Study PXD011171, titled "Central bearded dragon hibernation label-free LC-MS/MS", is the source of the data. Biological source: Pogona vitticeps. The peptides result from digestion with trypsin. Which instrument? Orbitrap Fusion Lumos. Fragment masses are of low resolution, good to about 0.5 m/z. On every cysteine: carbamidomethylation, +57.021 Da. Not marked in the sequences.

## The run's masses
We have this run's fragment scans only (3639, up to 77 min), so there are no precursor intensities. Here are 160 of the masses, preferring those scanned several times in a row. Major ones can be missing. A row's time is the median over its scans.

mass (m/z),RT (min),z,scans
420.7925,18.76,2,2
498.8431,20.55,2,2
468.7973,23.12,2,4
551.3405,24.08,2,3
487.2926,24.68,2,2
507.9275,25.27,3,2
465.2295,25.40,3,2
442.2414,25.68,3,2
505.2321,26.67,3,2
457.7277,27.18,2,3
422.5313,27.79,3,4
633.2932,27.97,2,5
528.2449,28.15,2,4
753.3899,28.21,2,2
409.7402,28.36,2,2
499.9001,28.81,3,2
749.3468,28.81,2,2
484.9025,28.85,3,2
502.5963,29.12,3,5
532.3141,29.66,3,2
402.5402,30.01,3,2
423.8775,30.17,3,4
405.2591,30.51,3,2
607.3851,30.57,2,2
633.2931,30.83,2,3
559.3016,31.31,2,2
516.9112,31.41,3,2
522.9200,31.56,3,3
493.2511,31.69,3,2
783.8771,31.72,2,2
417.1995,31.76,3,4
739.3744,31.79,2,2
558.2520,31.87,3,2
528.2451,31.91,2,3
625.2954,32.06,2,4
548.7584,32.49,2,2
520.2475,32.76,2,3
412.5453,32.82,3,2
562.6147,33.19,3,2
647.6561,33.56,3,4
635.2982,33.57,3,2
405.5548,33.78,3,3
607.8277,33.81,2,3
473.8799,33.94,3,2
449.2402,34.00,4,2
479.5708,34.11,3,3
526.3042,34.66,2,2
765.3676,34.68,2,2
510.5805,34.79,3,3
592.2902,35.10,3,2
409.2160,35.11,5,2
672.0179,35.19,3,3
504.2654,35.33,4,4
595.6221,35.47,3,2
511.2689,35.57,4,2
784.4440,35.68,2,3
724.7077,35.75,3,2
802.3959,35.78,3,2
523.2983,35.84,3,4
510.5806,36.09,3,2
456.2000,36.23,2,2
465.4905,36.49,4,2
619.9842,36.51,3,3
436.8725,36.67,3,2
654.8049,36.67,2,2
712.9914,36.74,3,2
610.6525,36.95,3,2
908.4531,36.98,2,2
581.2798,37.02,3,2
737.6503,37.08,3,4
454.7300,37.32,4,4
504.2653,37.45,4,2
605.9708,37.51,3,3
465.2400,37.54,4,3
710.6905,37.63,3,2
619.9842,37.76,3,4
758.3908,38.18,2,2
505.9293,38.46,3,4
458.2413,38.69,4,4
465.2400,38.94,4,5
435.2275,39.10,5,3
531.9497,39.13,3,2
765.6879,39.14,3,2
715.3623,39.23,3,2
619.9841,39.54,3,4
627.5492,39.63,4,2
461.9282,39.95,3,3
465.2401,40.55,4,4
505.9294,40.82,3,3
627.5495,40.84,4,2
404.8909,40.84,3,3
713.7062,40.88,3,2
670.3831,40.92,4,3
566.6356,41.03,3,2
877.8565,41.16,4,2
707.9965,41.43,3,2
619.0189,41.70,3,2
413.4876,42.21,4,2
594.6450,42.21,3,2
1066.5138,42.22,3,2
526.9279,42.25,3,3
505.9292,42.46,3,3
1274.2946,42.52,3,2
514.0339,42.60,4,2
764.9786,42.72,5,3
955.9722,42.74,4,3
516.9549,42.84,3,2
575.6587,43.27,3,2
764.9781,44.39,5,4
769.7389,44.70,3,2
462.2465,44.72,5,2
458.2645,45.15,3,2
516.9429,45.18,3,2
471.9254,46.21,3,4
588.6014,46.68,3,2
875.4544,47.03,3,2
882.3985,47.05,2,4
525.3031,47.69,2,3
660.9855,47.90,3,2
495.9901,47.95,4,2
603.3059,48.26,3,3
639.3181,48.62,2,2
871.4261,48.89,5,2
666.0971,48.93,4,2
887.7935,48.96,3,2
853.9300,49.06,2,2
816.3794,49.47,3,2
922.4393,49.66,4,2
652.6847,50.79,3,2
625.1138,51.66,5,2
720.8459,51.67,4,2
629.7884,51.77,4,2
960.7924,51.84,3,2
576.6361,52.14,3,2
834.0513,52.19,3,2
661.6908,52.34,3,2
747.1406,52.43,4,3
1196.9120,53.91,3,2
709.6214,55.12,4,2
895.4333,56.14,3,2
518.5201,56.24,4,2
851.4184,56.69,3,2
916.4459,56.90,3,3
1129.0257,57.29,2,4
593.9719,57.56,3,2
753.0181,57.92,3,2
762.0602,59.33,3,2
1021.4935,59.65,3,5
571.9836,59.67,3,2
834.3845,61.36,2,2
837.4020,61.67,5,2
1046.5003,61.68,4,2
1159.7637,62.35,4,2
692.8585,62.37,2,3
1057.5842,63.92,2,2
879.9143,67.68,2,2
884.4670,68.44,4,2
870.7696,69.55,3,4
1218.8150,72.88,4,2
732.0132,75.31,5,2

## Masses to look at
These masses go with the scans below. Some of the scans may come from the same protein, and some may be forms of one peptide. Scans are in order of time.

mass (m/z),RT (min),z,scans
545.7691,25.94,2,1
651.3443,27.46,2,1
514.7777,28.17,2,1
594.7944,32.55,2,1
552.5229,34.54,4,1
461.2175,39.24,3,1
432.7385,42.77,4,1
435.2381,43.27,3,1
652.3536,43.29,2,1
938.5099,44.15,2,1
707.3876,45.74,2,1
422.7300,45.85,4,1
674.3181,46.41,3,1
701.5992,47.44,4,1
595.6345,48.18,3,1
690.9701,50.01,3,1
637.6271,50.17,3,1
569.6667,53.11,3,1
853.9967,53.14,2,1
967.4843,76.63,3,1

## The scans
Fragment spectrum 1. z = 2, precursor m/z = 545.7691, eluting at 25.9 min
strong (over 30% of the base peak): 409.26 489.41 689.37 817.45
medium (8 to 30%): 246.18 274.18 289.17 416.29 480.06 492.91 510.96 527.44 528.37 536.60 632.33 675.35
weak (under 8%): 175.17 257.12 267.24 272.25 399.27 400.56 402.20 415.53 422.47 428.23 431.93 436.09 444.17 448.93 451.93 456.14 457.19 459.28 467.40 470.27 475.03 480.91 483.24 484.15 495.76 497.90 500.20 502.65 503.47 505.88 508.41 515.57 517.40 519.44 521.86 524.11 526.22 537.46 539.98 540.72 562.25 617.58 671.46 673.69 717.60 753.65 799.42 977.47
First choice: LCKGSEPGSR, near certain
Protein: Serotransferrin (TF, A0A6J0T3Z2)
Assignments:
ion	m/z
y1	175.17
a2	246.18
b2	274.18
y4-NH3	399.27
b3	402.20
y8++	409.26
y4	416.29
b4	459.28
y9++	489.41
b5-H2O or y5-NH3	528.37
parent-H2O++	536.60
y6	632.33
b6	675.35
y7	689.37
y8-H2O	799.42
y8	817.45
y9	977.47

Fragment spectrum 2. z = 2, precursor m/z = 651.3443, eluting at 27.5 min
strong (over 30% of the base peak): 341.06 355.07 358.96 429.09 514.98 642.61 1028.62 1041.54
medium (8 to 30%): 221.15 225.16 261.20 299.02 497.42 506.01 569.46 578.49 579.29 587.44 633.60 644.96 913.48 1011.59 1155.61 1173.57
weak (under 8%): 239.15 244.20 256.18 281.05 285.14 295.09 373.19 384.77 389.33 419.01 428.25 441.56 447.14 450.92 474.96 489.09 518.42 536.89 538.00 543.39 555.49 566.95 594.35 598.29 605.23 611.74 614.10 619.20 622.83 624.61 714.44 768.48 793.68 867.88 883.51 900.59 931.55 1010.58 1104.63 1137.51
First choice: GSEPGSRIEKNK, near certain
Protein: Serotransferrin (TF, A0A6J0T3Z2)
Assignments:
ion	m/z
y2-NH3	244.20
b3-H2O	256.18
y2	261.20
y3	389.33
b5	428.25
y9-H2O++	506.01
y9++	514.98
y4	518.42
b11-H2O++	569.46
b11++	578.49
y11++	622.83
parent-H2O++	642.61
b9	913.48
y8	931.55
y9-H2O	1010.58
y9-NH3	1011.59
y9	1028.62
b10	1041.54
b11-H2O	1137.51
b11	1155.61

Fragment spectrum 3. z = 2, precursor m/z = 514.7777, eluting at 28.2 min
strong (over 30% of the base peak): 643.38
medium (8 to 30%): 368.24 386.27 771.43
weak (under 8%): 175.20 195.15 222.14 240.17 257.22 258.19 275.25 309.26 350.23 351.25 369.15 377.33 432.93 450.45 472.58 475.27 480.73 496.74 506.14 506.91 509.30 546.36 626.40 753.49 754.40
First choice: [Acetyl]-SKQPASNVR, near certain
Protein: Small muscular protein (SMPX, A0A6J0TBH1)
Assignments:
ion	m/z
y1	175.20
b2-H2O	240.17
b2	258.19
b3-H2O	368.24
y7-H2O++	377.33
b3	386.27
y8++	450.45
y4	475.27
y5	546.36
y6-NH3	626.40
y6	643.38
y7-NH3	754.40
y7	771.43

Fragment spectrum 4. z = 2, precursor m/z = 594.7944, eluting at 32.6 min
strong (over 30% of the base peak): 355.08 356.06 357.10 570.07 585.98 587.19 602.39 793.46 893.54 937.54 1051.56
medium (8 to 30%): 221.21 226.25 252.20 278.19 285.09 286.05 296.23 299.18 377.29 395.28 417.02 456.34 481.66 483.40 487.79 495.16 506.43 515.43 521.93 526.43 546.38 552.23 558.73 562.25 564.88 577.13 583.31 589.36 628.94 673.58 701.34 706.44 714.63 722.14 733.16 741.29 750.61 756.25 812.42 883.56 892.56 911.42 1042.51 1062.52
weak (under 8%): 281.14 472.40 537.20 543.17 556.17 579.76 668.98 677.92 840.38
First choice: HNGYDPKVMK, near certain
Protein: Creatine kinase S-type, mitochondrial (CKMT2, A0A6J0TID5)
Assignments:
ion	m/z
b2	252.20
y2	278.19
a3	281.14
y3	377.29
b4	472.40
b9++	521.93
y9++	526.43
parent-H2O++	585.98
b5	587.19
y5	602.39
b7	812.42
b8-H2O	893.54
b8	911.42
y8	937.54
b9	1042.51
y9	1051.56

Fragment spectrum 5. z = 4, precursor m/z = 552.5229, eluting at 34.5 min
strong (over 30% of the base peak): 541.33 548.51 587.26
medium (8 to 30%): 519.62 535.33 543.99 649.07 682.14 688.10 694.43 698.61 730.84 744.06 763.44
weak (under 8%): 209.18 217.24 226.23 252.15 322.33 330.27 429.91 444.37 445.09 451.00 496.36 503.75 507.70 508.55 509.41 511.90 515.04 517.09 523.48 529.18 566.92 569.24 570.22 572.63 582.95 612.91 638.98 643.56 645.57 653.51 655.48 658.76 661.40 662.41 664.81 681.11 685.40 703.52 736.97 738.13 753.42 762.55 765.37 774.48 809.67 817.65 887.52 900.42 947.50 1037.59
First choice: HNGYDPKVMKHHTDLEASK, near certain
Protein: Creatine kinase S-type, mitochondrial (CKMT2, A0A6J0TID5)
Assignments:
ion	m/z
b2	252.15
y9++	519.62
y14-H2O+++ or y14-NH3+++	535.33
y14+++	541.33
b5-H2O	569.24
b5	587.26
y11++	649.07
b18+++	688.10
y12++	698.61
y13++	762.55
y7	763.44
b15++	887.52
y8	900.42
y9	1037.59

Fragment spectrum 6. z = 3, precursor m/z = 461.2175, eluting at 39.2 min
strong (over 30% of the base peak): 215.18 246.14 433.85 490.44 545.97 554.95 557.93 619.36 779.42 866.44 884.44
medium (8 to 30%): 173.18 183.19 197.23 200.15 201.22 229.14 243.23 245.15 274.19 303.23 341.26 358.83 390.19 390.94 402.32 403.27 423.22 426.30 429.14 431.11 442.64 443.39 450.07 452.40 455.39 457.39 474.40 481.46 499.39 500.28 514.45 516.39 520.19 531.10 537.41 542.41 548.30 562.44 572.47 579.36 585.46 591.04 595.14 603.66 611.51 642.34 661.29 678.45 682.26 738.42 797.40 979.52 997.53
First choice: CIELSCGCVRK, near certain
Protein: Sodium/potassium-transporting ATPase subunit alpha (LOC110081459, A0ABM5F4D5)
Assignments:
ion	m/z
a2	246.14
b2	274.19
y2	303.23
y6++	390.19
y3	402.32
b3	403.27
y7++	433.85
parent-H2O+++	455.39
y8++	490.44
b4	516.39
y9-H2O++	545.97
y9++	554.95
y4	562.44
y10++	611.51
y5	619.36
y6	779.42
y7	866.44
y8	979.52

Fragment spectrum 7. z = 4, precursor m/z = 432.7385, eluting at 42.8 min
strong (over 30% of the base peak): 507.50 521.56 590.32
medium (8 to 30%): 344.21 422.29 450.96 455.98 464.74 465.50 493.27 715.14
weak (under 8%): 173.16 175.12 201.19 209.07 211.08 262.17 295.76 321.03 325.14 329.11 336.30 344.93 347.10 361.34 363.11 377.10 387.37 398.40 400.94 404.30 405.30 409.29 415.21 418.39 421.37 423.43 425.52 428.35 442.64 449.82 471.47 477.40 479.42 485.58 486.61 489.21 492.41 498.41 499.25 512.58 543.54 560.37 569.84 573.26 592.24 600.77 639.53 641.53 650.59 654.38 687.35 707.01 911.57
First choice: TGRSIRGLSLPPACSR, near certain
Protein: Creatine kinase S-type, mitochondrial (CKMT2, A0A6J0TID5)
Assignments:
ion	m/z
y1	175.12
y2	262.17
y6++	344.21
b8++	421.37
y3	422.29
y3 13C	423.43
b9-H2O++	455.98
b9++	464.74
y4	493.27
b10++	521.56
b11++	569.84
y5-NH3	573.26
y5	590.32
y6	687.35

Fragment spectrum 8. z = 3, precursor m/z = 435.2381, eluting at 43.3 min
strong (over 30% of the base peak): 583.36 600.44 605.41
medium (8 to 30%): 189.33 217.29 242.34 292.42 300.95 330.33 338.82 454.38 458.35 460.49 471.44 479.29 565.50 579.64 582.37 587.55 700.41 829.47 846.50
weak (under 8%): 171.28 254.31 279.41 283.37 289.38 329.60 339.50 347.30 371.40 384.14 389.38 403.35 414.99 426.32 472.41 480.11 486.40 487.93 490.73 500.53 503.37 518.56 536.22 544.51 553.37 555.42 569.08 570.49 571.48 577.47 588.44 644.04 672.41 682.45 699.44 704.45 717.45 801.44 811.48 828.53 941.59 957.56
First choice: SELKFVPRAEQ, near certain
Protein: Small muscular protein (SMPX, A0A6J0TBH1)
Assignments:
ion	m/z
b2	217.29
y5++	300.95
b3	330.33
y3	347.30
b4	458.35
b8++ or y8-NH3++	479.29
y8++	487.93
y4	503.37
y9++	544.51
b10++	579.64
y5-H2O	582.37
y5-NH3	583.36
y5	600.44
b5	605.41
y6-NH3	682.45
y6	699.44
b6	704.45
b7	801.44
y7-H2O	828.53
y7-NH3	829.47
y7	846.50

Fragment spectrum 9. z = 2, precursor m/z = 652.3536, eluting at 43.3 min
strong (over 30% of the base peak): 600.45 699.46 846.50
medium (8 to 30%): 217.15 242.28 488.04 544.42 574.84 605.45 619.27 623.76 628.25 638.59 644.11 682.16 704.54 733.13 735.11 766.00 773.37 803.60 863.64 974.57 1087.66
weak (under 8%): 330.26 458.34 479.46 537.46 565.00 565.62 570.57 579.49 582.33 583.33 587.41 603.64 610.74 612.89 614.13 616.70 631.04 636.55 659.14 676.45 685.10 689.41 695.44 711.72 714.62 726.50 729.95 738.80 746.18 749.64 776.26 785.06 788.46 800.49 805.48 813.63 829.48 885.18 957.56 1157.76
Same neutral mass as scan 8, in a different charge state and at about the same time. The peaks in common include scan 8's b4, b5, b6, y5, y6, y7, y8++ and y9++.
First choice: SELKFVPRAEQ, near certain
Protein: Small muscular protein (SMPX, A0A6J0TBH1)
Assignments:
ion	m/z
b2	217.15
b3	330.26
b4	458.34
y8++	488.04
y9++	544.42
y5-H2O	582.33
b5-H2O	587.41
y5	600.45
b5	605.45
a6	676.45
y6	699.46
b6	704.54
y7-NH3	829.48
y7	846.50
y8	974.57
y9	1087.66
b10	1157.76

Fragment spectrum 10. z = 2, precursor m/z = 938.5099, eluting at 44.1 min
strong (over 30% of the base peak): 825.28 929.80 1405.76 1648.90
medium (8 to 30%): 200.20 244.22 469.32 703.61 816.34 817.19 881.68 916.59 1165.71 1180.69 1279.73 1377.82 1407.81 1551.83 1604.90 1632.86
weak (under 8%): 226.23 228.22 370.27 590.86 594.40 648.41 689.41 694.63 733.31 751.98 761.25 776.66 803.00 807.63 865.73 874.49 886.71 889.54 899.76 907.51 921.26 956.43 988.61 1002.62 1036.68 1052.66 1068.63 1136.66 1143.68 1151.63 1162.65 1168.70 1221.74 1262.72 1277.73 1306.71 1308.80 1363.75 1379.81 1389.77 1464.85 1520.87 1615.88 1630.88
First choice: NLPSGKNYLRYTPQPK, near certain
Protein: Peroxiredoxin-6 (PRDX6, A0A6J0U2T5)
Assignments:
ion	m/z
a2	200.20
y2-H2O	226.23
b2	228.22
y2	244.22
y4 or b5	469.32
y13++	776.66
b14++	817.19
y14++	825.28
b8	874.49
y15++	881.68
y7	889.54
parent-H2O++	929.80
y8	1002.62
b10	1143.68
y9	1165.71
y10-NH3	1262.72
y10	1279.73
b11	1306.71
a12	1379.81
y11 or b12	1407.81
y12	1464.85
y13	1551.83
a14	1604.90
b14-NH3	1615.88
y14-H2O	1630.88
b14	1632.86
y14	1648.90

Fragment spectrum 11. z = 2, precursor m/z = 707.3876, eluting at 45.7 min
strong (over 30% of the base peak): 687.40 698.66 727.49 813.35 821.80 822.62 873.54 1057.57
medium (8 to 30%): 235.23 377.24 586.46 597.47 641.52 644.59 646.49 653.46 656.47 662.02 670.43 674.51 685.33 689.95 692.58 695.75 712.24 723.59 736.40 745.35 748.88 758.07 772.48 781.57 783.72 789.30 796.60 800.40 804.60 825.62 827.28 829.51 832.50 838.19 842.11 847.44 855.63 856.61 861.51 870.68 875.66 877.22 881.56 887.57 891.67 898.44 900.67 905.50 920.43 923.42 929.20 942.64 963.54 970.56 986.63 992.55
First choice: SIRGLSLPPACSR, very likely
Protein: Creatine kinase S-type, mitochondrial (CKMT2, A0A6J0TID5)
Assignments:
ion	m/z
y6	687.40
parent-H2O++	698.66
b7	727.49
y7	800.40
y8	887.57
b10	992.55
y10	1057.57

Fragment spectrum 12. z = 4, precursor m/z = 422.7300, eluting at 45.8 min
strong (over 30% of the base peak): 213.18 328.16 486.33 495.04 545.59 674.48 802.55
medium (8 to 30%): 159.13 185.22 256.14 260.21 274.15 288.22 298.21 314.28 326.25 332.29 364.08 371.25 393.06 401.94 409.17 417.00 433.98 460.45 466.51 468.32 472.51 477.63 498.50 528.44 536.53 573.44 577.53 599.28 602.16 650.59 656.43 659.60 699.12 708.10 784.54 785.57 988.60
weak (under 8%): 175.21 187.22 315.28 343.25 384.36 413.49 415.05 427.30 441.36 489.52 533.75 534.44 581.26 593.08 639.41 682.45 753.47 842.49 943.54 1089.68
First choice: ASDPDITWQTLKGKK, near certain
Protein: Serotransferrin (TF, A0A6J0T3Z2)
Assignments:
ion	m/z
b3-H2O	256.14
b3	274.15
y3-H2O	314.28
y3	332.29
a4	343.25
y9+++	364.08
b4	371.25
y7++ or y10+++	401.94
y4	460.45
b5-H2O	468.32
y12+++	472.51
y8++	495.04
y9-H2O++	536.53
y9++	545.59
y5	573.44
b6-H2O	581.26
y10-H2O++	593.08
b6	599.28
y10++	602.16
y11-H2O++	650.59
y6-H2O	656.43
y11++	659.60
y6	674.48
y12-H2O++ or b13-NH3++	699.12
y12++	708.10
y7-H2O	784.54
y7-NH3	785.57
y7	802.55
y8	988.60
y9	1089.68

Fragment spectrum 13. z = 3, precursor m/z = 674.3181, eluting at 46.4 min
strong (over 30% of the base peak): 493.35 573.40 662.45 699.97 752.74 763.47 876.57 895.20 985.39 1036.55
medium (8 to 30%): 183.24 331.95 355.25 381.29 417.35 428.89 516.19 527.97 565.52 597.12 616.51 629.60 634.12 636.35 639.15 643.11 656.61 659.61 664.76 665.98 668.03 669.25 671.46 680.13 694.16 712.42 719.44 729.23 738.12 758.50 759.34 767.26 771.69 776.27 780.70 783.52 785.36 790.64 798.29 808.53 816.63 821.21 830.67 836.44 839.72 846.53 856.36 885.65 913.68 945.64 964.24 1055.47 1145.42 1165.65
First choice: KHNNCMAECLTPAIYAK, near certain
Protein: Creatine kinase S-type, mitochondrial (CKMT2, A0A6J0TID5)
Assignments:
ion	m/z
y6++	331.95
y3	381.29
b7++	428.89
b8++	493.35
y5	565.52
b9++	573.40
b5-H2O	636.35
y6	662.45
b11-H2O++	671.46
y7	763.47
b6	785.36
b14++ or y14++	821.21
b7	856.36
y8	876.57
b8	985.39
y9	1036.55
b9	1145.42
y10	1165.65

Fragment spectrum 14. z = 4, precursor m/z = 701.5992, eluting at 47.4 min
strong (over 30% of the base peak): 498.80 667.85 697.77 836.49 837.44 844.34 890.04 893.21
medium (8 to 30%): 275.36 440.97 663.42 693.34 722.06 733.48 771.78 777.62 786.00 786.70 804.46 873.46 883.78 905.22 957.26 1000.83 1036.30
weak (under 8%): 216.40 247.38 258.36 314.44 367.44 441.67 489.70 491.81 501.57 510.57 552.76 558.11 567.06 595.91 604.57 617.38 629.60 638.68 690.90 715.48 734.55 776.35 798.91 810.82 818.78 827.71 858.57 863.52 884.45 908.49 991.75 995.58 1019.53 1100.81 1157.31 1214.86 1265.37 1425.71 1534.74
First choice: HHTDLEASKITQGQFDDRYVLSSR, near certain
Protein: Creatine kinase S-type, mitochondrial (CKMT2, A0A6J0TID5)
Assignments:
ion	m/z
a2	247.38
b2	275.36
b6++	367.44
y7++	440.97
b10++	567.06
y15+++	595.91
b5	604.57
b11++	617.38
y10++	629.60
y16+++	638.68
y11++	693.34
b6-H2O	715.48
y12++	722.06
b6	733.48
b6 13C	734.55
y13++	786.00
b7	804.46
y14++	836.49
b8-H2O	873.46
y15++	893.21
b16++	905.22
y16++	957.26
y8	995.58
y17++	1000.83
b9	1019.53
y18++	1036.30
y19++	1100.81
y20++	1157.31
y21++	1214.86
y22++	1265.37

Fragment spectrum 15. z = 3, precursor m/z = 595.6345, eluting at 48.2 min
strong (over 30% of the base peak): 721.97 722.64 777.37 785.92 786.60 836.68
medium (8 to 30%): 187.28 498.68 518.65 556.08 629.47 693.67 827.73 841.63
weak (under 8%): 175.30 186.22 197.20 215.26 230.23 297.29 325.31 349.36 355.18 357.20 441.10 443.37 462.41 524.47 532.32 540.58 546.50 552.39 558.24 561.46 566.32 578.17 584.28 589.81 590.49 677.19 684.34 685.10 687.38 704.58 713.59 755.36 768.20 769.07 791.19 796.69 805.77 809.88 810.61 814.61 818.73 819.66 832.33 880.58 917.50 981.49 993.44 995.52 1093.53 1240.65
Against scan 14, the neutral mass is about 1018.49 Da lighter. Recurring here: scan 14's y7++, y8, y10++, y11++, y12++, y13++ and y14++.
First choice: ITQGQFDDRYVLSSR, near certain
Protein: Creatine kinase S-type, mitochondrial (CKMT2, A0A6J0TID5)
Assignments:
ion	m/z
a2	187.28
b2-H2O	197.20
b2	215.26
b3-H2O	325.31
y7++	441.10
y4	462.41
y8++	498.68
y13-H2O+++ or y13-NH3+++	518.65
y13+++	524.47
y9++	556.08
y5	561.46
parent-H2O+++	589.81
y10++	629.47
y11++	693.67
y12++	721.97
y13-NH3++ or y13-H2O++	777.37
y13++	785.92
b14++	805.77
y14-H2O++ or y14-NH3++	827.73
y14++	836.68
y7	880.58
y8	995.52
y9-NH3	1093.53

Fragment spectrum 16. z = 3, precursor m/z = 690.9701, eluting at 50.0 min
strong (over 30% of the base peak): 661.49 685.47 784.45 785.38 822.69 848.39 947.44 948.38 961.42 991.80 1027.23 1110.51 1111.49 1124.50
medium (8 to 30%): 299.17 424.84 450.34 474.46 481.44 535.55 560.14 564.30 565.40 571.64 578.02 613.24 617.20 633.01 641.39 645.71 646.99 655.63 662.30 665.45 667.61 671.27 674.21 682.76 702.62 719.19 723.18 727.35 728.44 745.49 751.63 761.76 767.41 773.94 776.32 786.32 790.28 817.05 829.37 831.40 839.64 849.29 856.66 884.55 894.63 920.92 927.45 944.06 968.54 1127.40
First choice: CKDNSNEIYYGYNGAFR, near certain
Protein: Serotransferrin (TF, A0A6J0T3Z2)
Assignments:
ion	m/z
b7++	424.84
y4	450.34
y8++	474.46
b8++	481.44
y5	564.30
y5 13C	565.40
y6	727.35
y6 13C	728.44
b12-H2O++	745.49
y7-NH3	767.41
y7	784.45
y7 13C	785.38
b7	848.39
b7 13C	849.29
y8	947.44
y8 13C	948.38
b8	961.42
y9	1110.51
y9 13C	1111.49
b9	1124.50

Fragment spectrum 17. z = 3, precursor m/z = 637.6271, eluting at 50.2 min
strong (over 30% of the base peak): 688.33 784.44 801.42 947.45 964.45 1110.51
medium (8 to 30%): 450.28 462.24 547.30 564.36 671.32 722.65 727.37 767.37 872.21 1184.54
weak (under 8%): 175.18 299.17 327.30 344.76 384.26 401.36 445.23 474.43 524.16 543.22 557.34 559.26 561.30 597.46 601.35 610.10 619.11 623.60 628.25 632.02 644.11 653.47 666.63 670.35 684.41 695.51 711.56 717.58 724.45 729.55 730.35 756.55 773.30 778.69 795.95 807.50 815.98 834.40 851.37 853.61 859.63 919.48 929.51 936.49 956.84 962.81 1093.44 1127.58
Compared with scan 16, the neutral mass is about 160.03 Da lighter. Shared peaks include that scan's y4, y6, y7, y8 and y9. Moved by the same mass, divided by the ion's charge: that scan's b7 to 688.33 (b6 here), b7++ to 344.76 (b6++ here), b8 to 801.42 (b7 here), b9 to 964.45 (b8 here).
First choice: KDNSNEIYYGYNGAFR, near certain
Protein: Serotransferrin (TF, A0A6J0T3Z2)
Assignments:
ion	m/z
y1	175.18
b6++	344.76
b4	445.23
y4	450.28
y5-NH3 or y9-NH3++	547.30
b5	559.26
y5 or b9++	564.36
b6-H2O	670.35
b6-NH3	671.32
b6	688.33
b12-H2O++ or b12-NH3++	722.65
y6	727.37
y7-NH3	767.37
y7	784.44
b7	801.42
y14++	834.40
y8	947.45
b8	964.45
y9	1110.51
b9	1127.58
b10	1184.54

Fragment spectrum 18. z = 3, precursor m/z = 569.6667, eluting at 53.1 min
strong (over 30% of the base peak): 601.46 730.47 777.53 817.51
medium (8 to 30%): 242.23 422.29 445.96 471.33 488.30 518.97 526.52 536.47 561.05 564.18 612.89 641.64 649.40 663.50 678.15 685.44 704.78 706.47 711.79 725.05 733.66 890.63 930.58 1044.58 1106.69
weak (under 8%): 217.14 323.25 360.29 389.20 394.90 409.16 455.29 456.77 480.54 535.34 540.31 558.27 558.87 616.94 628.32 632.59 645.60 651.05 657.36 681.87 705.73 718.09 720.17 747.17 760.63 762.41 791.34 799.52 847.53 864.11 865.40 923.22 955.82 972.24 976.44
First choice: KLPGPAVNLSEIQNVK, near certain
Protein: Small muscular protein (SMPX, A0A6J0TBH1)
Assignments:
ion	m/z
b2	242.23
y3	360.29
b8++	389.20
b9++	445.96
y4-NH3	471.33
y4	488.30
y5	601.46
b7	663.50
y6	730.47
y14++	733.66
b8	777.53
y7-H2O	799.52
y7	817.51
b9	890.63
y8	930.58
y9	1044.58
b11	1106.69

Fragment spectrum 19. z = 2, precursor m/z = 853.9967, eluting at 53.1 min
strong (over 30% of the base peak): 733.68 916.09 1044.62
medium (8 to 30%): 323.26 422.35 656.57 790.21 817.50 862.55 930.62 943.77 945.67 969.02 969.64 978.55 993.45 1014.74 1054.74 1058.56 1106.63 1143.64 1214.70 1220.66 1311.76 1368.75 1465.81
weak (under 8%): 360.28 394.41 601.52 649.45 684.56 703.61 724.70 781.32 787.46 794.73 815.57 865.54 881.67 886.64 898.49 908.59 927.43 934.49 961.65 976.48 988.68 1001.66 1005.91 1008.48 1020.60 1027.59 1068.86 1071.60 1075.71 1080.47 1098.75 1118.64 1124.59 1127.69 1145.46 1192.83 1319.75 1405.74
The same neutral mass as scan 18, in a different charge state and at about the same time. The peaks in common include scan 18's b11, y3, y5, y7, y8, y9 and y14++.
First choice: KLPGPAVNLSEIQNVK, near certain
Protein: Small muscular protein (SMPX, A0A6J0TBH1)
Assignments:
ion	m/z
y3	360.28
y5	601.52
y12++	656.57
y14++	733.68
y15++	790.21
y7	817.50
a9	862.55
y8	930.62
y9-NH3	1027.59
y9	1044.62
b11	1106.63
y10	1143.64
y11	1214.70
y12	1311.76
a13	1319.75
y13	1368.75
y14	1465.81

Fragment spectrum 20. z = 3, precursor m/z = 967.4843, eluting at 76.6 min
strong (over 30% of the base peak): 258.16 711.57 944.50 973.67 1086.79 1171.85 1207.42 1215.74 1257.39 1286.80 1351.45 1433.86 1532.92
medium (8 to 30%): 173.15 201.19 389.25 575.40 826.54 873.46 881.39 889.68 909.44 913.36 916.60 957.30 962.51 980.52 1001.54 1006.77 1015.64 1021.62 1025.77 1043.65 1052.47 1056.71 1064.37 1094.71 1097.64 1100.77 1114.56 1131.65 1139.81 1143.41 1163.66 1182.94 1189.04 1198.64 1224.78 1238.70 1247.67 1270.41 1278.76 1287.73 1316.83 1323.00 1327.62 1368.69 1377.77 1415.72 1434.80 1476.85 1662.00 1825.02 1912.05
First choice: TVGMVAGDEESYEVFAEIFDPVIKVR, near certain
Protein: Creatine kinase S-type, mitochondrial (CKMT2, A0A6J0TID5)
Assignments:
ion	m/z
a2	173.15
b2	201.19
b3	258.16
b4	389.25
y6	711.57
y7	826.54
y15++	913.36
y8	973.67
y9	1086.79
y19++	1143.41
y20++	1171.85
y21++	1207.42
y10	1215.74
y22-H2O++	1247.67
y11	1286.80
y11 13C	1287.73
b13	1368.69
y12	1433.86
y12 13C	1434.80
y13	1532.92
y14	1662.00
y15	1825.02
y16	1912.05

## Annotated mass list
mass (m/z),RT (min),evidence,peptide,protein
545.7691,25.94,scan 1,LCKGSEPGSR,Serotransferrin (A0A6J0T3Z2)
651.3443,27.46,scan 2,GSEPGSRIEKNK,Serotransferrin (A0A6J0T3Z2)
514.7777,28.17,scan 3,[Acetyl]-SKQPASNVR,SMPX
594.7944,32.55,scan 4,HNGYDPKVMK,CKMT2
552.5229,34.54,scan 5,HNGYDPKVMKHHTDLEASK,CKMT2
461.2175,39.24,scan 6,CIELSCGCVRK,Sodium/potassium-transporting ATPase subunit alpha (A0ABM5F4D5)
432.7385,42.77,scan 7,TGRSIRGLSLPPACSR,CKMT2
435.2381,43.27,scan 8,SELKFVPRAEQ,SMPX
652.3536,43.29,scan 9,SELKFVPRAEQ,SMPX
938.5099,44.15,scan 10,NLPSGKNYLRYTPQPK,PRDX6
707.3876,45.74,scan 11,SIRGLSLPPACSR,CKMT2
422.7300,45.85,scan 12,ASDPDITWQTLKGKK,Serotransferrin (A0A6J0T3Z2)
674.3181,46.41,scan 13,KHNNCMAECLTPAIYAK,CKMT2
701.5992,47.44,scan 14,HHTDLEASKITQGQFDDRYVLSSR,CKMT2
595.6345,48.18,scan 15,ITQGQFDDRYVLSSR,CKMT2
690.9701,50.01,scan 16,CKDNSNEIYYGYNGAFR,Serotransferrin (A0A6J0T3Z2)
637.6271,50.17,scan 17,KDNSNEIYYGYNGAFR,Serotransferrin (A0A6J0T3Z2)
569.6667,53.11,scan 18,KLPGPAVNLSEIQNVK,SMPX
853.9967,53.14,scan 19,KLPGPAVNLSEIQNVK,SMPX
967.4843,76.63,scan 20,TVGMVAGDEESYEVFAEIFDPVIKVR,CKMT2

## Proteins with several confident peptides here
- Scans 1, 2, 12, 16 and 17: 5 peptides of Serotransferrin (TF, A0A6J0T3Z2). These scans cover residues 451-465 and 515-546 of its 702 residues.
- Scans 3, 8, 9, 18 and 19: 3 peptides of Small muscular protein (SMPX, A0A6J0TBH1). These scans cover residues 2-10 and 60-86 of its 86 residues.
- Scans 4, 5, 7, 11, 13, 14, 15 and 20: 8 peptides of Creatine kinase S-type, mitochondrial (CKMT2, A0A6J0TID5). These scans cover residues 59-75, 105-164 and 167-182 of its 419 residues.